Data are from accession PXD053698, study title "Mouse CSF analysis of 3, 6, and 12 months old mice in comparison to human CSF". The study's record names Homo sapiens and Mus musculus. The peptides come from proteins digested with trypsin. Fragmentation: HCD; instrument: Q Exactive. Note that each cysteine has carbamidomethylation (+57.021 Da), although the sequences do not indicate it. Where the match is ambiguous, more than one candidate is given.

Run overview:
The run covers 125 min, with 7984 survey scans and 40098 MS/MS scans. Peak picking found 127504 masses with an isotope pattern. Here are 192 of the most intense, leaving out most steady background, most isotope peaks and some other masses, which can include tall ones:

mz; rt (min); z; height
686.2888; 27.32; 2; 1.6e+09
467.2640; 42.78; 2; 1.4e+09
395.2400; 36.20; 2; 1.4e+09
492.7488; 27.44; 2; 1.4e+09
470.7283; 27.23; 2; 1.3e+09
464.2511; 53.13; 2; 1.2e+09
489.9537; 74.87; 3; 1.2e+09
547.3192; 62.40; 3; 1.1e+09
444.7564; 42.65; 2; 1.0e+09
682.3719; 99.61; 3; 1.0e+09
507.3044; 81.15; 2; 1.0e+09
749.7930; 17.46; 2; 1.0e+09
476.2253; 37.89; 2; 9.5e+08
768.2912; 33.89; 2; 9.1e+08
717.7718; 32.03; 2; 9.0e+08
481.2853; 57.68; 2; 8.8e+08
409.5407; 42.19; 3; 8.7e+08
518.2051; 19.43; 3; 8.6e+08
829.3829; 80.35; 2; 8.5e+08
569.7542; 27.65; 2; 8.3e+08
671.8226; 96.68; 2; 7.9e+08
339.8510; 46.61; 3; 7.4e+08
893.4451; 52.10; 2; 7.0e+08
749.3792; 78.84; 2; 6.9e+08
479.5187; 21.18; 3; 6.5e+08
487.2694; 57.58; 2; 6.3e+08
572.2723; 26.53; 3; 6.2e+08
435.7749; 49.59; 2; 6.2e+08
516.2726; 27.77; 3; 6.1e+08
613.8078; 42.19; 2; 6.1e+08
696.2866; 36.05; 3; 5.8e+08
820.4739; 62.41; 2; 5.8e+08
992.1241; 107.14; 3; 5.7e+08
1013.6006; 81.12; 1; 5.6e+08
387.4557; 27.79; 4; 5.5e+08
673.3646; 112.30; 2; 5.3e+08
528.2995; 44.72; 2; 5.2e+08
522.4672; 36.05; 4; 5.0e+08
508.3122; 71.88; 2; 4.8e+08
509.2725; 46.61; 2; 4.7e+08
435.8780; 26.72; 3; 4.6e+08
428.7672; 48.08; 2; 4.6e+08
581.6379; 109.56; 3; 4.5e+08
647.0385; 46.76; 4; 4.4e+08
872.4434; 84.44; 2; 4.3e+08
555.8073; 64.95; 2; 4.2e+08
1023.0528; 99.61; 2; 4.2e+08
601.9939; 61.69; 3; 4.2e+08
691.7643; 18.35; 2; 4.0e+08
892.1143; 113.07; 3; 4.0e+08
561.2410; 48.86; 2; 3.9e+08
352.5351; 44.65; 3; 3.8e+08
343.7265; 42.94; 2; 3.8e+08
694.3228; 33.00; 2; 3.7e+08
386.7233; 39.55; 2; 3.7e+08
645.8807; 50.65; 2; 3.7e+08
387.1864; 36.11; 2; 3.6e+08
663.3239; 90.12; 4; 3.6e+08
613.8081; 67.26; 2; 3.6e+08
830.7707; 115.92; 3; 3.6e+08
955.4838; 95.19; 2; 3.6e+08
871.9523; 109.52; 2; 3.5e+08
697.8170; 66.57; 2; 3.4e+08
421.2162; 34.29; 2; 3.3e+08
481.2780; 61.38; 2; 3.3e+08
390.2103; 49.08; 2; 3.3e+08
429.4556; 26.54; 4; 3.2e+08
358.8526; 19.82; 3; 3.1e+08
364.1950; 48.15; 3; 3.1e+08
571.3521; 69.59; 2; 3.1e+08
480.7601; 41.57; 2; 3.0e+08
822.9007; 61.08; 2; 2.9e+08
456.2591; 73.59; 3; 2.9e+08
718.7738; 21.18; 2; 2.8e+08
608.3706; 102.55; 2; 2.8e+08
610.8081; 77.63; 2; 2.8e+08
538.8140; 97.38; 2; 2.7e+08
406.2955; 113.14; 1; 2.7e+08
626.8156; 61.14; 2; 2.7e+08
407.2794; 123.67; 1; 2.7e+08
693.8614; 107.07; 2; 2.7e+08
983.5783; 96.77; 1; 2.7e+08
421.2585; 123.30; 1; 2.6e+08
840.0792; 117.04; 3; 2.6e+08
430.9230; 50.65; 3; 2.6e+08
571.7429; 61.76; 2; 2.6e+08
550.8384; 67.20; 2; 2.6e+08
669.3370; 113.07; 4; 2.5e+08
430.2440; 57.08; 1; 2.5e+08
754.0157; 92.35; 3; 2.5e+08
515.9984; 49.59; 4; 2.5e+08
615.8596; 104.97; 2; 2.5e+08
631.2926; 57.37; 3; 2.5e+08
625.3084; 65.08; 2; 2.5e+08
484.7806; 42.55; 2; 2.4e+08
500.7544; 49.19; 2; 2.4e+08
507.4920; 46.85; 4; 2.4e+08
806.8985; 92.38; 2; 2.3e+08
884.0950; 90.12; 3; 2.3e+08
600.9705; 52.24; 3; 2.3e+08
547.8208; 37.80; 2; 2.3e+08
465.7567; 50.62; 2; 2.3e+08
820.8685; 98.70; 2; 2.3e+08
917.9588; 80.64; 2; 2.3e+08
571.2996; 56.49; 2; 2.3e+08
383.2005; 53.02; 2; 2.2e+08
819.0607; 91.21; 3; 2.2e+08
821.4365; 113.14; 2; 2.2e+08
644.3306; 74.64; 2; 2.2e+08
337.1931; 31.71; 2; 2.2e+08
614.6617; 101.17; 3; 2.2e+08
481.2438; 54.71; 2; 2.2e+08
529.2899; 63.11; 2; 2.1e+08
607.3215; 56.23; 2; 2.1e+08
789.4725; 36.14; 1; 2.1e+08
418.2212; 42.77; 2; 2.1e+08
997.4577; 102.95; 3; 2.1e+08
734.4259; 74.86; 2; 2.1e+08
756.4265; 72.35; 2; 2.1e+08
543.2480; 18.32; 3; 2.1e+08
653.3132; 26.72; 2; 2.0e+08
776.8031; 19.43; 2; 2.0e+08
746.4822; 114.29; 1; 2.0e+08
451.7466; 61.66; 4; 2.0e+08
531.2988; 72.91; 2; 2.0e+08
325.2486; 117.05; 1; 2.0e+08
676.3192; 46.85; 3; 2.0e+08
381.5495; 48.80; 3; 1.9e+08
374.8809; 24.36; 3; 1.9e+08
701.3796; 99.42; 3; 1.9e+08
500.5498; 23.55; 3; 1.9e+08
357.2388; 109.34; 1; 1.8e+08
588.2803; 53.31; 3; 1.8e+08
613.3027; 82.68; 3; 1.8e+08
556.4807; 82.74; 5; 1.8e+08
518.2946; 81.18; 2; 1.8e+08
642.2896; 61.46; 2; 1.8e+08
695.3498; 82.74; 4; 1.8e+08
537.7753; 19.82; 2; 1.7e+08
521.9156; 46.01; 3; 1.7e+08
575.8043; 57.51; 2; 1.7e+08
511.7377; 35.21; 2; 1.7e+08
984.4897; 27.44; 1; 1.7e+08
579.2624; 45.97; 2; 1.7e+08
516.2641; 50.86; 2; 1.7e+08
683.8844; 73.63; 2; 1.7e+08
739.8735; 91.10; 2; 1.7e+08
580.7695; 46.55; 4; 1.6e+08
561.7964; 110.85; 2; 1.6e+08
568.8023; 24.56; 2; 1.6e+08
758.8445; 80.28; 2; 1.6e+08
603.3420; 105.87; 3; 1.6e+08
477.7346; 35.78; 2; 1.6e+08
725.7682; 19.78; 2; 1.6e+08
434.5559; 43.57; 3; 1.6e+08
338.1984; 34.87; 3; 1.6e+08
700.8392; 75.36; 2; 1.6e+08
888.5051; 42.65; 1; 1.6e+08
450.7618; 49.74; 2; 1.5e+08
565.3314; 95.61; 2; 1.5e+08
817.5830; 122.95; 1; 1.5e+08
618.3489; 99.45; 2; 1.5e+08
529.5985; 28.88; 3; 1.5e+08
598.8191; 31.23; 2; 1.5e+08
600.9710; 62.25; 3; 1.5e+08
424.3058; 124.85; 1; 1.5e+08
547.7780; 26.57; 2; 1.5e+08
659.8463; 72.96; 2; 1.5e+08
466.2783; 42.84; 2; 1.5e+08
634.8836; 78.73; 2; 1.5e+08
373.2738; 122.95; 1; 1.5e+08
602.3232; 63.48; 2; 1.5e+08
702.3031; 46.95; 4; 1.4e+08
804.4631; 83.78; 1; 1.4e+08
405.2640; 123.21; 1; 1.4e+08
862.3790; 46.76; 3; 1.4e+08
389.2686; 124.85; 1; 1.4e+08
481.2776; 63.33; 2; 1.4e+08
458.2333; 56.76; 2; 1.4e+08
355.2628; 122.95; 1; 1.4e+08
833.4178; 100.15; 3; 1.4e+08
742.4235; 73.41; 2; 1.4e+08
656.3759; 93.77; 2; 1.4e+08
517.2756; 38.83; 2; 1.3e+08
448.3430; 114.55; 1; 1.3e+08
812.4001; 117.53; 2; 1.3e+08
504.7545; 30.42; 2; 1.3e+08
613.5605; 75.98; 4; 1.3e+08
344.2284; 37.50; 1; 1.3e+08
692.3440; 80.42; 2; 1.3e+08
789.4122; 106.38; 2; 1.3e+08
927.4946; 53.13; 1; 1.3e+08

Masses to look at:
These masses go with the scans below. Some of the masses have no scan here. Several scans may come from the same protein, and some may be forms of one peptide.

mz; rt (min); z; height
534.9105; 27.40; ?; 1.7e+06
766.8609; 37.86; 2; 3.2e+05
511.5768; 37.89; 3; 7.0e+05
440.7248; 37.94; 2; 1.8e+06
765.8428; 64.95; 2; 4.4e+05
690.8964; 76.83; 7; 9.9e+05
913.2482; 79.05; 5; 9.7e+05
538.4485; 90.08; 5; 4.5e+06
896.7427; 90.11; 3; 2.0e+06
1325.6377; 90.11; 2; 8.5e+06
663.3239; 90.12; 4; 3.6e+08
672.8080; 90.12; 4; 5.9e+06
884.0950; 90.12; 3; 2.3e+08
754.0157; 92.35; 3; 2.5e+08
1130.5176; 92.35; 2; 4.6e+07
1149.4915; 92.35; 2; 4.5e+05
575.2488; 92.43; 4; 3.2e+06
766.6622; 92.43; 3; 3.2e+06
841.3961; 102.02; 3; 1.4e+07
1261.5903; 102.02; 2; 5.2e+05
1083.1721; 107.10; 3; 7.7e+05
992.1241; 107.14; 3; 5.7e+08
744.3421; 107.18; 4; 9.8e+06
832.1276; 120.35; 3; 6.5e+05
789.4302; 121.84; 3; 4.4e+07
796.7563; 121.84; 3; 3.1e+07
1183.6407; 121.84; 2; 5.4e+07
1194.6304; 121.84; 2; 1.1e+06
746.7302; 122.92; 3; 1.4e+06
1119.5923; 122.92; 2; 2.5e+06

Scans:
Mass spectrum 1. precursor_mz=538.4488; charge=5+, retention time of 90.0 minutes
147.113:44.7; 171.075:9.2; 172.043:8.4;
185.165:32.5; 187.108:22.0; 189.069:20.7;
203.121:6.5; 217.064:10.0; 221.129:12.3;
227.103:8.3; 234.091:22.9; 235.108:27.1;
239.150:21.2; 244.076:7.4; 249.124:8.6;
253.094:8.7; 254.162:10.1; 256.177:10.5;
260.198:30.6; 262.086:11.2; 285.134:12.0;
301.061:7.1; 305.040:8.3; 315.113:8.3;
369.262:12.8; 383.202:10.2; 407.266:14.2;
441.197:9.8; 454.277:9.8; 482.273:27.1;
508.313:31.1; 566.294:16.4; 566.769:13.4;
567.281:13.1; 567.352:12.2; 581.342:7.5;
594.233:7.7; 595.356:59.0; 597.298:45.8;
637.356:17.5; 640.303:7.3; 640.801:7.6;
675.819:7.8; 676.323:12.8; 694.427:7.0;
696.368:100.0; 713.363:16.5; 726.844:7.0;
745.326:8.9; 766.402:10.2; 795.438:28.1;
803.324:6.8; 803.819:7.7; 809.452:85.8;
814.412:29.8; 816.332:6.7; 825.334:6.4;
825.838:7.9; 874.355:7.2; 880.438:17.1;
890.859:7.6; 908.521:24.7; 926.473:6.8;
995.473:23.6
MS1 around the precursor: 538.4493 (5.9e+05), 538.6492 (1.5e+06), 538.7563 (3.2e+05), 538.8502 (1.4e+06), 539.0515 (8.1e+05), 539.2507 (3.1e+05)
Proposed peptides: no confident match

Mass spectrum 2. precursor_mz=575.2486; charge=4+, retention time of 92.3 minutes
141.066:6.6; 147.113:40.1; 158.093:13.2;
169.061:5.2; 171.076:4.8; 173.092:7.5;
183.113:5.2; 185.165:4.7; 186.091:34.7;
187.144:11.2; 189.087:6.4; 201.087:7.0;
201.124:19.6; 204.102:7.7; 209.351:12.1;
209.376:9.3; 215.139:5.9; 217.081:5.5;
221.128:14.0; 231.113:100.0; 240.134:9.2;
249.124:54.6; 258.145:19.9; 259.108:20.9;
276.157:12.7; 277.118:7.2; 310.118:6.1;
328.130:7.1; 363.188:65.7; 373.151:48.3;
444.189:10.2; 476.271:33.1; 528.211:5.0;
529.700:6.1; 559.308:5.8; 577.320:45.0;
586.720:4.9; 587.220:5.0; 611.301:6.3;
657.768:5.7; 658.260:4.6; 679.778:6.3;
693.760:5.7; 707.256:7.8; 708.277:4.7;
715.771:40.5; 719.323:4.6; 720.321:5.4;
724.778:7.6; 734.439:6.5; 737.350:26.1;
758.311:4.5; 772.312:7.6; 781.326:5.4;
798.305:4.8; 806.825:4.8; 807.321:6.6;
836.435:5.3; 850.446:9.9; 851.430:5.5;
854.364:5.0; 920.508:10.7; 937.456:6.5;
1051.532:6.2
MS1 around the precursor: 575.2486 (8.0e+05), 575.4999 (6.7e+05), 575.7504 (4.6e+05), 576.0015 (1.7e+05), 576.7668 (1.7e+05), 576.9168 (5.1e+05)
Proposed peptides:
1. EFNAETFTFHADICTLSEK, carrying a calcium ion in place of two protons (+37.947 Da) at an undetermined site | 90%
Source protein: Albumin (ALB, P02768)
Peak annotations:
y1 147.113
y3-18(2+) 173.092
int LS-18 183.113
int TL-28 187.144
int SE-28 189.087
int AE 201.087
int LS 201.124
int TL 215.139
int SE 217.081
a2 249.124
y2-18 258.145
b2-18 259.108
y2 276.157
b2 277.118
y3 363.188
b3-18 373.151
b4-18 444.189
y4 476.271
y5-18 559.308
y5 577.320
y11(2+) 679.778
b12-18(2+) 715.771
y6-17 720.321
b12(2+) 724.778
y6 737.350
b13-18(2+) 772.312
b13(2+) 781.326
y7 850.446
y14(2+) 854.364

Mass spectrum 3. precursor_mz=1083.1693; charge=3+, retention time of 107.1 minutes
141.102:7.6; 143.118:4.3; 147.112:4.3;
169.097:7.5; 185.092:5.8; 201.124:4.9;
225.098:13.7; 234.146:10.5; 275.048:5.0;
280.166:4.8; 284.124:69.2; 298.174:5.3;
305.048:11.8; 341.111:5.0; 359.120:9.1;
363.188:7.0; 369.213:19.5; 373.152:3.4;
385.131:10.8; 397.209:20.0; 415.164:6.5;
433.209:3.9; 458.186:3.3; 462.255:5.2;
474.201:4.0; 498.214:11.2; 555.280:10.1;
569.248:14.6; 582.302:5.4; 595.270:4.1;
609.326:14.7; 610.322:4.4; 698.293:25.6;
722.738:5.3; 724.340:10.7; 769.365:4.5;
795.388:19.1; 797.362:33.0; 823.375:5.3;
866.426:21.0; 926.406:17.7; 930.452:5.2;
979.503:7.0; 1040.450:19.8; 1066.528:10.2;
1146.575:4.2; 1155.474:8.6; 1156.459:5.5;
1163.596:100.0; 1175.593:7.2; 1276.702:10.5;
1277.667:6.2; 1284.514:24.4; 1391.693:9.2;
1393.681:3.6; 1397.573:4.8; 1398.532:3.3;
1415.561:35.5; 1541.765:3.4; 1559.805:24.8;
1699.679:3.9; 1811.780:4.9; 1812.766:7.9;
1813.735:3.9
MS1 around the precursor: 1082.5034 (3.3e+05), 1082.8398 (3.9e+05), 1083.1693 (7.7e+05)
Proposed peptides:
1. EKSHCIAEVENDEM[Oxidation]PADLPSLAADFVESK | 98%
Source protein: Albumin (ALB, P02768)
Peak annotations:
y1 147.112
y2 234.146
int LPS-18 280.166
int PAD 284.124
int LPS 298.174
int END-18 341.111
int END 359.120
y3 363.188
int PSLA 369.213
int SHC 385.131
int PADL 397.209
int ADFV 433.209
int VEND 458.186
y4 462.255
int CIAE 474.201
int SHCI 498.214
int PSLAAD 555.280
y11(2+) 582.302
y5 609.326
b12-17(2+) 698.293
y6 724.340
y7 795.388
y8 866.426
y9 979.503
y10 1066.528
y11-17 1146.575
y11 1163.596
y12 1276.702
y13 1391.693
y15-18 1541.765
y15 1559.805

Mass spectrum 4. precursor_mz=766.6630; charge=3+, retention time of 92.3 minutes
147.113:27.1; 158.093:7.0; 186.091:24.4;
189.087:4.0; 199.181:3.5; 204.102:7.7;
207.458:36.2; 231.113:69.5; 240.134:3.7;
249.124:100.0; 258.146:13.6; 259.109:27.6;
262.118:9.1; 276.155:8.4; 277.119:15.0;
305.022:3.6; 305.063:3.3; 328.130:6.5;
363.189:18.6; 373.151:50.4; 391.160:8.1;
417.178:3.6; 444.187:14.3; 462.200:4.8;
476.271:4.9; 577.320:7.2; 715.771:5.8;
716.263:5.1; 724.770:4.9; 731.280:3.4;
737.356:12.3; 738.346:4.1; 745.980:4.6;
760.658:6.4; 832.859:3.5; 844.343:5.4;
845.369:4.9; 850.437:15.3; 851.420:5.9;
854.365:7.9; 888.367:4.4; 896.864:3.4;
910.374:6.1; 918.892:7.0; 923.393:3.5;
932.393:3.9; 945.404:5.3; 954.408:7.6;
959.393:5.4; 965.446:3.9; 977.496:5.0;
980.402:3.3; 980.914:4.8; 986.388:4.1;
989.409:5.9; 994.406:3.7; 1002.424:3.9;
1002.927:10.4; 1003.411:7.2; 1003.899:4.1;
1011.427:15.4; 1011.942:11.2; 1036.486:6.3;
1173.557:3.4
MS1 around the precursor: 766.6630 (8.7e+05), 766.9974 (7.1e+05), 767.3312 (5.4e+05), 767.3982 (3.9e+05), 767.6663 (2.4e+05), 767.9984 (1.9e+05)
The same neutral mass as scan 2, at another charge and at about the same time. A modification may sit on another residue here, which would move the fragments between the two sites. The peaks in common include scan 2's b12(2+), y1, y2, y3, y4, y5, y6 and y7.
Proposed peptides:
1. EFNAETFTFHADICTLSEK plus a calcium ion in place of two protons (+37.947 Da), site not determined | 90%
Source protein: Albumin (ALB, P02768)
Peak annotations:
y1 147.113
a2 249.124
y2-18 258.146
b2-18 259.109
int FN 262.118
y2 276.155
b2 277.119
y3 363.189
b3-18 373.151
b3 391.160
b4-18 444.187
b4 462.200
y4 476.271
y5 577.320
b12-18(2+) 715.771
b12-17(2+) 716.263
b12(2+) 724.770
y6 737.356
p-18(3+) 760.658
y7 850.437
y15-17(2+) 910.374
y15(2+) 918.892
y16-18(2+) 945.404
y16(2+) 954.408
b16-18(2+) 959.393
y8 965.446
y17-18(2+) 1002.424
b17-18(2+) 1002.927
b17-17(2+) 1003.411
y17(2+) 1011.427
y9 1036.486
y10 1173.557

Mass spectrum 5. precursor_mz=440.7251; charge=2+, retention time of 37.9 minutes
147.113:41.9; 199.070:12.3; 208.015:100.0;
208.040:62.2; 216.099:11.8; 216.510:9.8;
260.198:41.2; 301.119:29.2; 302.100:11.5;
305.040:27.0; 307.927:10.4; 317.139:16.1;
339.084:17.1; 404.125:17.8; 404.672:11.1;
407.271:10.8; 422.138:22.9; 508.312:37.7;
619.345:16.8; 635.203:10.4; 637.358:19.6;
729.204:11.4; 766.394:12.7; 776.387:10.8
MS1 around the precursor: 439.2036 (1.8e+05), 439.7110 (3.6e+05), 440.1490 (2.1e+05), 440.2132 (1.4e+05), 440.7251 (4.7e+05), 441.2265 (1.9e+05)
Proposed peptides:
1. NEETFLK | 99%
Source protein: Albumin (ALB, P02768) (or a close relative)
Peak annotations:
y1 147.113
a2 216.099
y2 260.198
y3 407.271
y4 508.312
y5-18 619.345
y5 637.358
y6 766.394

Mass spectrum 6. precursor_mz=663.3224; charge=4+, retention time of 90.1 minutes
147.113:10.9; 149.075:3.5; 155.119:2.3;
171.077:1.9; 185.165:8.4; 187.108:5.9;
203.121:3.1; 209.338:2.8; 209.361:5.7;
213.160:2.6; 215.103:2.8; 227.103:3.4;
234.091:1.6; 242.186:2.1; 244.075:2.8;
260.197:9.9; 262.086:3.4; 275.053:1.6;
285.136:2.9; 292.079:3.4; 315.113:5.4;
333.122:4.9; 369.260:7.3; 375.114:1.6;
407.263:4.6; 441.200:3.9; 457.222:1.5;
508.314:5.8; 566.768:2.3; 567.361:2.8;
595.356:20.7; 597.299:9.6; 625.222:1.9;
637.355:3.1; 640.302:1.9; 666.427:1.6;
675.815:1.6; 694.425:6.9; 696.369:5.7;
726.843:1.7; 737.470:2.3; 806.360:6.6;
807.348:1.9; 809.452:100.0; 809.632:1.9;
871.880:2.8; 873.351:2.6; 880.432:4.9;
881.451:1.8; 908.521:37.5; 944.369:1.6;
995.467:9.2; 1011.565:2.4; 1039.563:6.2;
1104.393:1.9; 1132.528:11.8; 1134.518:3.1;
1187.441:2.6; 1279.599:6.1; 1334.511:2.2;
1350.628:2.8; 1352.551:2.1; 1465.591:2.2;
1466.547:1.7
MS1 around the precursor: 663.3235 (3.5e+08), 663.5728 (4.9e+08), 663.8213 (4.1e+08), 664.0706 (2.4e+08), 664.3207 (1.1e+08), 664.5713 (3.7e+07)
Relative to scan 5, this peptide measures about 1769.82 Da heavier. The peaks in common include that scan's y1, y2, y3, y4 and y5.
Proposed peptides:
1. LVRPEVDVMCTAFHDNEETFLK | 99%
Source protein: Albumin (ALB, P02768)
Peak annotations:
y1 147.113
a2 185.165
int VD-28 187.108
b2 213.160
int VD 215.103
int PE 227.103
int CT-28 234.091
y2-18 242.186
int CT-18 244.075
y2 260.197
int CT 262.086
int FH 285.136
int MC 292.079
int CTA-18 315.113
int CTA 333.122
b3 369.260
y3 407.263
int PEVD 441.200
int TAFH 457.222
y4 508.314
y9(2+) 566.768
a5 567.361
b5 595.356
y5 637.355
y10(2+) 640.302
a6 666.427
y11(2+) 675.815
b6 694.425
y13(2+) 806.360
b7 809.452
y14(2+) 871.880
b8 908.521
y8 995.467
a9 1011.565
b9 1039.563
y9 1132.528
y10 1279.599
y11 1350.628

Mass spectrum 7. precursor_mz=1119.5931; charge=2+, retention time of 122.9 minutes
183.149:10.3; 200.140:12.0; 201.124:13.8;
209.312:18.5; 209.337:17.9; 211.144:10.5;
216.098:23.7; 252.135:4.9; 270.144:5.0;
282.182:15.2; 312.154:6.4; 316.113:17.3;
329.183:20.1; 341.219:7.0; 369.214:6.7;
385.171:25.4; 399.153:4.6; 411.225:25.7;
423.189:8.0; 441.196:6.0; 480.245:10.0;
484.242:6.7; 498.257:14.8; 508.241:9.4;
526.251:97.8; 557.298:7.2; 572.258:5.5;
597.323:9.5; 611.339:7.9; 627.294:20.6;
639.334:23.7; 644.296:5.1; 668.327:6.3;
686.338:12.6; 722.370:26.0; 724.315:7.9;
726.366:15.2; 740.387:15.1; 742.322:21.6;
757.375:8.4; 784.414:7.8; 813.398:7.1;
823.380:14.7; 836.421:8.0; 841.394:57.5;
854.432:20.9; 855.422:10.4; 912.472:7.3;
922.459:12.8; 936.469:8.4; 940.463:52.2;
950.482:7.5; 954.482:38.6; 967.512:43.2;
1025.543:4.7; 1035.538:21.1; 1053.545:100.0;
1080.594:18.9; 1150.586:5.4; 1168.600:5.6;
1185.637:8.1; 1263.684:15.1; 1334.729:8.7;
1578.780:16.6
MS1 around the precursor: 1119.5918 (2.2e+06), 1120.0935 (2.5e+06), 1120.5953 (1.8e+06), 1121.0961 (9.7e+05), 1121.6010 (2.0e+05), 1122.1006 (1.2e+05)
Proposed peptides:
1. VPTADLEDVLPLAEDITNILS | 99%
Source protein: Vitamin D-binding protein (GC, P02774)
Peak annotations:
y2-18 201.124
int PTA-18 252.135
int PTA 270.144
int PLA 282.182
int AED 316.113
int ITN 329.183
a4 341.219
b4 369.214
int PTAD 385.171
int PLAE 411.225
b5 484.242
int PTADL 498.257
int PLAED 526.251
b6 597.323
int PTADLE 627.294
int PLAEDI 639.334
b7 726.366
a8 813.398
b8-18 823.380
b8 841.394
a9 912.472
b9-18 922.459
b9 940.463
b10-18 1035.538
b10 1053.545
b11 1150.586
y11-17 1168.600
y11 1185.637
b12 1263.684
b13 1334.729
b15 1578.780

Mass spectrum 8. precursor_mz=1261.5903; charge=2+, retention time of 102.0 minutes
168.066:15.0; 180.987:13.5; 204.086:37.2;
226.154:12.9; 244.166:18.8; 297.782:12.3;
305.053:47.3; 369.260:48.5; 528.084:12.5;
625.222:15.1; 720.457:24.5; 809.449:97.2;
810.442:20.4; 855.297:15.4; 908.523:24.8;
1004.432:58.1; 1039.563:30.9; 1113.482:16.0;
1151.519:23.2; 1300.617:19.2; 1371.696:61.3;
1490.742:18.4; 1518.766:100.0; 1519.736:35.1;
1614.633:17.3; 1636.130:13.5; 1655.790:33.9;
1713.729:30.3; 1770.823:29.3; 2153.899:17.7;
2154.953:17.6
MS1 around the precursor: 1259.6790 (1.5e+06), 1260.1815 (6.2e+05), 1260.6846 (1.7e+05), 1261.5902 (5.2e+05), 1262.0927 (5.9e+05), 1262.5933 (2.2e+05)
Relative to scan 6, this peptide measures about 128.09 Da lighter. Shared peaks include that scan's b3, b7, b8 and b9. Shifted by that mass: that scan's y9 to 1004.432 (y8 here), y10 to 1151.519 (y9 here).
Proposed peptides:
1. LVRPEVDVMCTAFHDNEETFL | 90%
Source protein: Albumin (ALB, P02768)
Peak annotations:
b3 369.260
b7 809.449
b8 908.523
y8 1004.432
b9 1039.563
b19-18(2+) 1113.482
y9 1151.519
b11 1300.617
b12 1371.696
a13 1490.742
b13 1518.766
y13 1614.633
b14 1655.790
y14 1713.729
b15 1770.823
y18 2153.899

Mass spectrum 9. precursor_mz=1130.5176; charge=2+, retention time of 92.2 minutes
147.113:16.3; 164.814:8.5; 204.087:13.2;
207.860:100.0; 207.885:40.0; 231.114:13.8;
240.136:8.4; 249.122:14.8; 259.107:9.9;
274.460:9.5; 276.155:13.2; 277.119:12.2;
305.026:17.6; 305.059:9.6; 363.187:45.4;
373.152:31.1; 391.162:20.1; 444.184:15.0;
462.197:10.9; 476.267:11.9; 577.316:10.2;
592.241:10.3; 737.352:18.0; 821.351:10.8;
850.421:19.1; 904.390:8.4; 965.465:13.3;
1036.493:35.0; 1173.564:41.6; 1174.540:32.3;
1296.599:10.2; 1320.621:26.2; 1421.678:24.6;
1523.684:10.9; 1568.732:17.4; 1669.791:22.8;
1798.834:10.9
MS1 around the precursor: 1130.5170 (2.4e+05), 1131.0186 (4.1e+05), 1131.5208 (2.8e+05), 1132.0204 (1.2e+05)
Compared with scan 2, this peptide measures about 37.94 Da lighter. Recurring here: scan 2's b2, y1, y2, y3, y4, y5 and y6.
Proposed peptides:
1. EFNAETFTFHADICTLSEK | 99%
Source protein: Albumin (ALB, P02768)
Peak annotations:
y1 147.113
a2 249.122
b2-18 259.107
y2 276.155
b2 277.119
y3 363.187
b3-18 373.152
b3 391.162
b4-18 444.184
b4 462.197
y4 476.267
y5 577.316
y6 737.352
b7-18 821.351
y7 850.421
y8 965.465
y9 1036.493
y10 1173.564
y11 1320.621
y12 1421.678
b13 1523.684
y13 1568.732
y14 1669.791
y15 1798.834

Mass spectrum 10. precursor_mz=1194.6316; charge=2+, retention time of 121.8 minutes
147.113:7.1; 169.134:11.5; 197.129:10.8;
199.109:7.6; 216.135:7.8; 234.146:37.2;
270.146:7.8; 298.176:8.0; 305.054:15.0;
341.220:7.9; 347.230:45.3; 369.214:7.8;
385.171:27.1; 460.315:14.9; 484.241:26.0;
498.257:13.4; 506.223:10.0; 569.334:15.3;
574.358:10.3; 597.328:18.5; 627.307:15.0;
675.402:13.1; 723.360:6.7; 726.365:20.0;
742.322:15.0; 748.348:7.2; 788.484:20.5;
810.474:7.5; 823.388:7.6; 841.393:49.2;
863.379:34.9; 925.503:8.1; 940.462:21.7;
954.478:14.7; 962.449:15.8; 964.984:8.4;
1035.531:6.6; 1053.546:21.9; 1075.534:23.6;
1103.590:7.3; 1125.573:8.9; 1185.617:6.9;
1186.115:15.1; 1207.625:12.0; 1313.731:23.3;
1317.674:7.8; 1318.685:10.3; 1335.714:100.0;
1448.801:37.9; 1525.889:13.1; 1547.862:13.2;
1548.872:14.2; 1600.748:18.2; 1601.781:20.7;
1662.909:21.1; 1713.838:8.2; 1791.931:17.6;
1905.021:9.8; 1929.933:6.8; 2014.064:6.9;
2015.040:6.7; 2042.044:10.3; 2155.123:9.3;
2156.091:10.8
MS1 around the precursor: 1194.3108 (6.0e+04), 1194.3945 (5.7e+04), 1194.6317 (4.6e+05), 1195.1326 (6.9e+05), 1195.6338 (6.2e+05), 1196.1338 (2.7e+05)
Compared with scan 7, the neutral mass is about 150.08 Da heavier. Shared peaks include that scan's b4, b5, b6, b7, b8, b9 and b10. Moved by the same mass: scan 7's y11 to 1335.714 (y12 here).
Proposed peptides:
1. VPTADLEDVLPLAEDITNILSK + a sodium ion in place of a proton (+21.982 Da) (site open) | 90%
Source protein: Vitamin D-binding protein (GC, P02774)
Peak annotations:
y1 147.113
a2 169.134
b2 197.129
int PT 199.109
y2-18 216.135
y2 234.146
int PTA 270.146
b3 298.176
a4 341.220
y3 347.230
b4 369.214
int PTAD 385.171
y4 460.315
b5 484.241
int PTADL 498.257
a6 569.334
y5 574.358
b6 597.328
y6 675.402
b7 726.365
y7 788.484
b8-18 823.388
b8 841.393
b9 940.462
b10-18 1035.531
b10 1053.546
y10 1125.573
p-18(2+) 1185.617
p-17(2+) 1186.115
y12-17 1318.685
y12 1335.714
y13 1448.801
y14 1547.862
y14 isotope 1548.872
y15 1662.909
b16 1713.838
y16 1791.931
y17 1905.021
b19 2042.044
b20 2155.123

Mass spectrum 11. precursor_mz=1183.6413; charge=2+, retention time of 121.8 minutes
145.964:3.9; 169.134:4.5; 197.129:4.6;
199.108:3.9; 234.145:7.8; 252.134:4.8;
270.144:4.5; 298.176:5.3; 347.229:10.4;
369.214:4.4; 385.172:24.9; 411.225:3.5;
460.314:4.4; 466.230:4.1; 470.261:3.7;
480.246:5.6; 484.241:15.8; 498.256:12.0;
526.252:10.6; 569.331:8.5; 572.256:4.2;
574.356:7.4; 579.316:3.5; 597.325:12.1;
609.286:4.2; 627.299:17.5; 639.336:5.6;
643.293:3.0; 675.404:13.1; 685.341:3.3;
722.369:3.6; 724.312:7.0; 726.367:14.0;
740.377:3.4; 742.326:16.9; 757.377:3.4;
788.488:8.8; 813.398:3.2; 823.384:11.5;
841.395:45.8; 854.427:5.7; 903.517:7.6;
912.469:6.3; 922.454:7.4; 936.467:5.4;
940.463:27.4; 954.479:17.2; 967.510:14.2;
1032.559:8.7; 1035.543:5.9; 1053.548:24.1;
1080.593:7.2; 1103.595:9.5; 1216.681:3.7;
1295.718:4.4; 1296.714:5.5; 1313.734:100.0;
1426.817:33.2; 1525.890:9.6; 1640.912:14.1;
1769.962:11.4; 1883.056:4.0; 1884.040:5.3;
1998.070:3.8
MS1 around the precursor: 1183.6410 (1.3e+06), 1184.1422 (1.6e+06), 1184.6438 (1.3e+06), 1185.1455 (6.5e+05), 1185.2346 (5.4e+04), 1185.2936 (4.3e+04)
Compared with scan 10, this peptide measures about 21.98 Da lighter. Recurring here: scan 10's b9, b10, y2, y3, y4, y5, y6 and y7. Shifted by that mass: scan 10's y10 to 1103.595, y12 to 1313.734, y13 to 1426.817, y14 to 1525.890, y15 to 1640.912.
Proposed peptides:
1. VPTADLEDVLPLAEDITNILSK | 99%
Source protein: Vitamin D-binding protein (GC, P02774)
Peak annotations:
a2 169.134
b2 197.129
int PT 199.108
y2 234.145
int PTA-18 252.134
int PTA 270.144
b3 298.176
y3 347.229
b4 369.214
int PTAD 385.172
int PLAE 411.225
y4 460.314
b5-18 466.230
b5 484.241
int PTADL 498.256
int PLAED 526.252
a6 569.331
y5 574.356
b6-18 579.316
b6 597.325
int PTADLE 627.299
int PLAEDI 639.336
y6 675.404
b7 726.367
y7 788.488
a8 813.398
b8-18 823.384
b8 841.395
y8 903.517
a9 912.469
b9-18 922.454
b9 940.463
y9 1032.559
b10-18 1035.543
b10 1053.548
y10 1103.595
y11 1216.681
y12-18 1295.718
y12-17 1296.714
y12 1313.734
y13 1426.817
y14 1525.890
y15 1640.912
y16 1769.962
y17 1883.056
y18 1998.070

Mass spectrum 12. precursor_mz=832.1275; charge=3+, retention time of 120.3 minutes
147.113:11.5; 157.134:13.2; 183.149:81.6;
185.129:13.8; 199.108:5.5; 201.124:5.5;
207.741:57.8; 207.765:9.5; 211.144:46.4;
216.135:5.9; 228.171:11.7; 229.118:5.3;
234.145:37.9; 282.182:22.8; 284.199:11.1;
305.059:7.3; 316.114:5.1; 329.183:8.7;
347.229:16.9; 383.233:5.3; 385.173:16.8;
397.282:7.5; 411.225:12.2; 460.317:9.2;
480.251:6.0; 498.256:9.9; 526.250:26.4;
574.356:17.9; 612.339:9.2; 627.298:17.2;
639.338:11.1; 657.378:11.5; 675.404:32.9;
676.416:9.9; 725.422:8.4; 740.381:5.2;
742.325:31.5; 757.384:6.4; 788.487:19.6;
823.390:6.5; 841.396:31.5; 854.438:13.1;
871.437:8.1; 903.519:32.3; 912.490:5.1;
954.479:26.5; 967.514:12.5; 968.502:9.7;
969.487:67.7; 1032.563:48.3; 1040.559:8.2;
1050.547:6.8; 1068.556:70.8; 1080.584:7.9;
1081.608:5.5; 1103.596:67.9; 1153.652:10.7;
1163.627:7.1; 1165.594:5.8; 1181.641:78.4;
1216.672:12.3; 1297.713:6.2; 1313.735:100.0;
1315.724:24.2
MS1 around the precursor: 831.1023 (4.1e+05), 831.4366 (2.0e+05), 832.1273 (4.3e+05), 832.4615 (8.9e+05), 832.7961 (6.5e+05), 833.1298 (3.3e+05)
Compared with scan 11, the neutral mass is about 128.09 Da heavier. Recurring here: scan 11's y5, y6, y7, y8, y9, y10, y11 and y12. Moved by the same mass: scan 11's b5 to 612.339 (b6 here), b6 to 725.422 (b7 here), b8 to 969.487 (b9 here), b9 to 1068.556 (b10 here), b10 to 1181.641 (b11 here).
Proposed peptides:
1. KVPTADLEDVLPLAEDITNILSK | 99%
Source protein: Vitamin D-binding protein (GC, P02774)
Peak annotations:
y1 147.113
int LA-28 157.134
int LA 185.129
int PT 199.108
int LS 201.124
b2-17 211.144
y2-18 216.135
b2 228.171
int DL 229.118
y2 234.145
int PLA 282.182
int AED 316.114
int ITN 329.183
y3 347.229
int PTAD 385.173
int PLAE 411.225
y4 460.317
int PTADL 498.256
int PLAED 526.250
y5 574.356
b6 612.339
int PTADLE 627.298
int PLAEDI 639.338
y12(2+) 657.378
y6 675.404
b7 725.422
y7 788.487
y8 903.519
b9 969.487
y9 1032.563
a10 1040.559
b10-18 1050.547
b10 1068.556
y10 1103.596
a11 1153.652
b11-18 1163.627
b11 1181.641
y11 1216.672
y12 1313.735

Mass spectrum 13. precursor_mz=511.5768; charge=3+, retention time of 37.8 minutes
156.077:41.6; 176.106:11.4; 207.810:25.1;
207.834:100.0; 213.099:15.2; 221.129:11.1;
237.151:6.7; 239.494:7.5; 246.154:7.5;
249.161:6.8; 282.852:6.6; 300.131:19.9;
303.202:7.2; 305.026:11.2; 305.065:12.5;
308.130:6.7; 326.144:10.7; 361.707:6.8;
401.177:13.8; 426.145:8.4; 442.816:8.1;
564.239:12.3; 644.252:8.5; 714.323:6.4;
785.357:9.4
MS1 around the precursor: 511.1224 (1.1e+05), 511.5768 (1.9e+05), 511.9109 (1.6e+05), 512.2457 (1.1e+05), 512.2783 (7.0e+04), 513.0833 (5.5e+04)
Proposed peptides:
1. TSHPYQAALYTSGH | 99%
Source protein: Kallikrein-6 (KLK6, Q92876)
Peak annotations:
y1 156.077
y2 213.099
y3 300.131
b3 326.144
y4 401.177
y5 564.239
b6 714.323
b7 785.357

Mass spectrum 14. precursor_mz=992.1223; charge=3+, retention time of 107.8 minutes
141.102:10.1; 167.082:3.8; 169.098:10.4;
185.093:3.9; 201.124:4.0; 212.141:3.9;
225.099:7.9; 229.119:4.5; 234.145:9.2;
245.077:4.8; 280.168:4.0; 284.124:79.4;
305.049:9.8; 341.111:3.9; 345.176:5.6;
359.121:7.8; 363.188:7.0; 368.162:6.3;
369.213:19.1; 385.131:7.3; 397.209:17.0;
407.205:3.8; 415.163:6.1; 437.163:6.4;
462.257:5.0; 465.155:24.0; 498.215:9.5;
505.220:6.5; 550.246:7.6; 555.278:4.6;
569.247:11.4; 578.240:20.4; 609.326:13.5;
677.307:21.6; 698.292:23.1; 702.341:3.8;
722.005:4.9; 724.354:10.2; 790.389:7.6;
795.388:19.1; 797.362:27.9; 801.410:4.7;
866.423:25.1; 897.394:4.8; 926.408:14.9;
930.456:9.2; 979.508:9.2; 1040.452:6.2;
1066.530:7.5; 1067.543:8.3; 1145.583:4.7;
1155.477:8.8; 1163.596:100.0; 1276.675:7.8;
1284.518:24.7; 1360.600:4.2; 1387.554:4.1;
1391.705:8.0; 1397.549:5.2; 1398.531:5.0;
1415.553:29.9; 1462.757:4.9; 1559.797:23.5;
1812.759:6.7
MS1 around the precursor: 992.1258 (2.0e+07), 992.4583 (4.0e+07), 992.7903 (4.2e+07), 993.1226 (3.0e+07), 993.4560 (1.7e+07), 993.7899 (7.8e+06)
Compared with scan 3, this peptide measures about 273.14 Da lighter. Shared peaks include scan 3's y7, y8, y9, y10, y11, y12, y13 and y15.
Proposed peptides:
1. SHCIAEVENDEMPADLPSLAADFVESK | 99%
Source protein: Albumin (ALB, P02768)
Peak annotations:
int PA-28 141.102
int PS-18 167.082
int PA 169.098
int PS 185.093
int SL 201.124
b2 225.099
int EV 229.119
y2 234.145
int DE 245.077
int PAD 284.124
int END-18 341.111
y3-18 345.176
int END 359.121
y3 363.188
int PSLA 369.213
b3 385.131
int PADL 397.209
int MPAD 415.163
y4 462.257
b4 498.215
int PSLAAD 555.278
b5 569.247
b10(2+) 578.240
y5 609.326
b6 698.292
y6 724.354
y7 795.388
b7 797.362
y8 866.423
b8 926.408
y9 979.508
b9 1040.452
y10 1066.530
y11-18 1145.583
b10 1155.477
y11 1163.596
y12 1276.675
b11 1284.518
y13 1391.705
b12-18 1397.549
b12-17 1398.531
b12 1415.553
y14 1462.757
y15 1559.797

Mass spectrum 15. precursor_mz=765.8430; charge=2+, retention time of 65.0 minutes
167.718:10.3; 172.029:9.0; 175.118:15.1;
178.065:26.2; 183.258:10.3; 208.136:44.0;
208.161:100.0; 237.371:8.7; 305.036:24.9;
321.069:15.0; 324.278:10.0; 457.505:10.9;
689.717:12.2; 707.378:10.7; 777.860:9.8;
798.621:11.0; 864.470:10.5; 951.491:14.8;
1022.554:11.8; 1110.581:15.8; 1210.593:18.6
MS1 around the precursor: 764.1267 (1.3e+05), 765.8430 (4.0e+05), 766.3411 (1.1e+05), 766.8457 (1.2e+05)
Proposed peptides:
1. CCTSASPTVCFLK | 90%
Source protein: Vitamin D-binding protein (GC, P02774)
Peak annotations:
b2 321.069
y7 864.470
y8 951.491
y9 1022.554
y11 1210.593

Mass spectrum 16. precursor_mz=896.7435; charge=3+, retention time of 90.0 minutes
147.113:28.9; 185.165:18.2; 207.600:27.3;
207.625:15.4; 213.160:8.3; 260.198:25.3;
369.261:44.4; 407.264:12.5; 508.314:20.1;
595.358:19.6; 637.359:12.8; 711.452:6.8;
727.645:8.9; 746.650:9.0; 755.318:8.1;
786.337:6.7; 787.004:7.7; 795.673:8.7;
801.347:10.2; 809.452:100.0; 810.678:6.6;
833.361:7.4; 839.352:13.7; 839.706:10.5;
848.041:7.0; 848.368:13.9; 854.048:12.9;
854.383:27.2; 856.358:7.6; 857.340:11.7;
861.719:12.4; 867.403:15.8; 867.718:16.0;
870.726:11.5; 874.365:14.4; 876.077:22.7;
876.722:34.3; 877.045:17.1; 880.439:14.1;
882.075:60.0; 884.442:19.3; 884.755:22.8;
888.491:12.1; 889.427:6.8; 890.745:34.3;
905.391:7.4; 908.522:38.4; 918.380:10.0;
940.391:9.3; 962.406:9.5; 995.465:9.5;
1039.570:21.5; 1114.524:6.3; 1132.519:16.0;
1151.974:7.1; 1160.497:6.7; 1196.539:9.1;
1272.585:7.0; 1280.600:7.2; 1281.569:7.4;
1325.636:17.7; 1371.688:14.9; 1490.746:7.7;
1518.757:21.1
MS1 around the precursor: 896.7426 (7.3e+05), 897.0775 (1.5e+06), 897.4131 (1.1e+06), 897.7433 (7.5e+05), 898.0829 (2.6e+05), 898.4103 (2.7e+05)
Against scan 6, the neutral mass is about 37.95 Da heavier. Recurring here: that scan's b7, b8, b9, y1, y2, y3, y4 and y5.
Proposed peptides:
1. LVRPEVDVMCTAFHDNEETFLK with a calcium ion in place of two protons (+37.947 Da) (unlocalised) | 90%
Source protein: Albumin (ALB, P02768)
Peak annotations:
y1 147.113
a2 185.165
b2 213.160
y2 260.198
b3 369.261
y3 407.264
y4 508.314
b5 595.358
y5 637.359
b7 809.452
y7 880.439
p-18(3+) 890.745
b8 908.522
y15(2+) 940.391
b9 1039.570
y19-17(2+) 1151.974
y19(2+) 1160.497
b12 1371.688
a13 1490.746
b13 1518.757

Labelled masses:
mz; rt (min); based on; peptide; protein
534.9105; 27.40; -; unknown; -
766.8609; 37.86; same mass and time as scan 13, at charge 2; TSHPYQAALYTSGH; KLK6
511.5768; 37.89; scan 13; TSHPYQAALYTSGH; KLK6
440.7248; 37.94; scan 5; NEETFLK; ALB (or a close relative)
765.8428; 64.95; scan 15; CCTSASPTVCFLK; GC
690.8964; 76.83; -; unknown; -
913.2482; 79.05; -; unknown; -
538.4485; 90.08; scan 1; unknown; -
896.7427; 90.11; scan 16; LVRPEVDVMCTAFHDNEETFLK plus a calcium ion in place of two protons (+37.947 Da), site not determined; ALB
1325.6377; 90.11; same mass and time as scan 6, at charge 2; LVRPEVDVMCTAFHDNEETFLK; ALB
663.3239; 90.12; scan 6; LVRPEVDVMCTAFHDNEETFLK; ALB
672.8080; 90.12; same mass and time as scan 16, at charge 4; LVRPEVDVMCTAFHDNEETFLK and a calcium ion in place of two protons (+37.947 Da), position not fixed by the fragments; ALB
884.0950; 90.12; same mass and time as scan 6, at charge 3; LVRPEVDVMCTAFHDNEETFLK; ALB
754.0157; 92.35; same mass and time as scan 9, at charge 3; EFNAETFTFHADICTLSEK; ALB
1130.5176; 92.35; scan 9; EFNAETFTFHADICTLSEK; ALB
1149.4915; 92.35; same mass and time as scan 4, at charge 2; EFNAETFTFHADICTLSEK and a calcium ion in place of two protons (+37.947 Da), position not fixed by the fragments; ALB
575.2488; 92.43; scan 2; EFNAETFTFHADICTLSEK, carrying a calcium ion in place of two protons (+37.947 Da) at an undetermined site; ALB
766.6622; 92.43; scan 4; EFNAETFTFHADICTLSEK with a calcium ion in place of two protons (+37.947 Da); the site is not settled; ALB
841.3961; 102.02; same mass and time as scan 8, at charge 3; LVRPEVDVMCTAFHDNEETFL; ALB
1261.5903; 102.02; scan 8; LVRPEVDVMCTAFHDNEETFL; ALB
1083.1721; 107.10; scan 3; EKSHCIAEVENDEM[Oxidation]PADLPSLAADFVESK; ALB
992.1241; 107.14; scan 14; SHCIAEVENDEMPADLPSLAADFVESK; ALB
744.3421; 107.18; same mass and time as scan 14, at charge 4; SHCIAEVENDEMPADLPSLAADFVESK; ALB
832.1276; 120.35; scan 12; KVPTADLEDVLPLAEDITNILSK; GC
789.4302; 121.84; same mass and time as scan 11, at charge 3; VPTADLEDVLPLAEDITNILSK; GC
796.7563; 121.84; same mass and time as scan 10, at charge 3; VPTADLEDVLPLAEDITNILSK + a sodium ion in place of a proton (+21.982 Da) (site open); GC
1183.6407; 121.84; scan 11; VPTADLEDVLPLAEDITNILSK; GC
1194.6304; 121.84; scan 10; VPTADLEDVLPLAEDITNILSK with a sodium ion in place of a proton (+21.982 Da); the site is not settled; GC
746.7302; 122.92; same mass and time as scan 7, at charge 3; VPTADLEDVLPLAEDITNILS; GC
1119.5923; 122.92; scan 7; VPTADLEDVLPLAEDITNILS; GC

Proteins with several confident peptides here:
- Scans 2, 3, 4, 5, 6, 8, 9, 14 and 16: 6 peptides of Albumin (ALB, P02768). These scans cover residues 139-160, 309-337 and 525-543 of its 609 residues. 1 of the peptides could also come from a close relative.
- Scans 7, 10, 11, 12 and 15: 4 peptides of Vitamin D-binding protein (GC, P02774). These scans cover residues 189-201 and 242-264 of its 474 residues.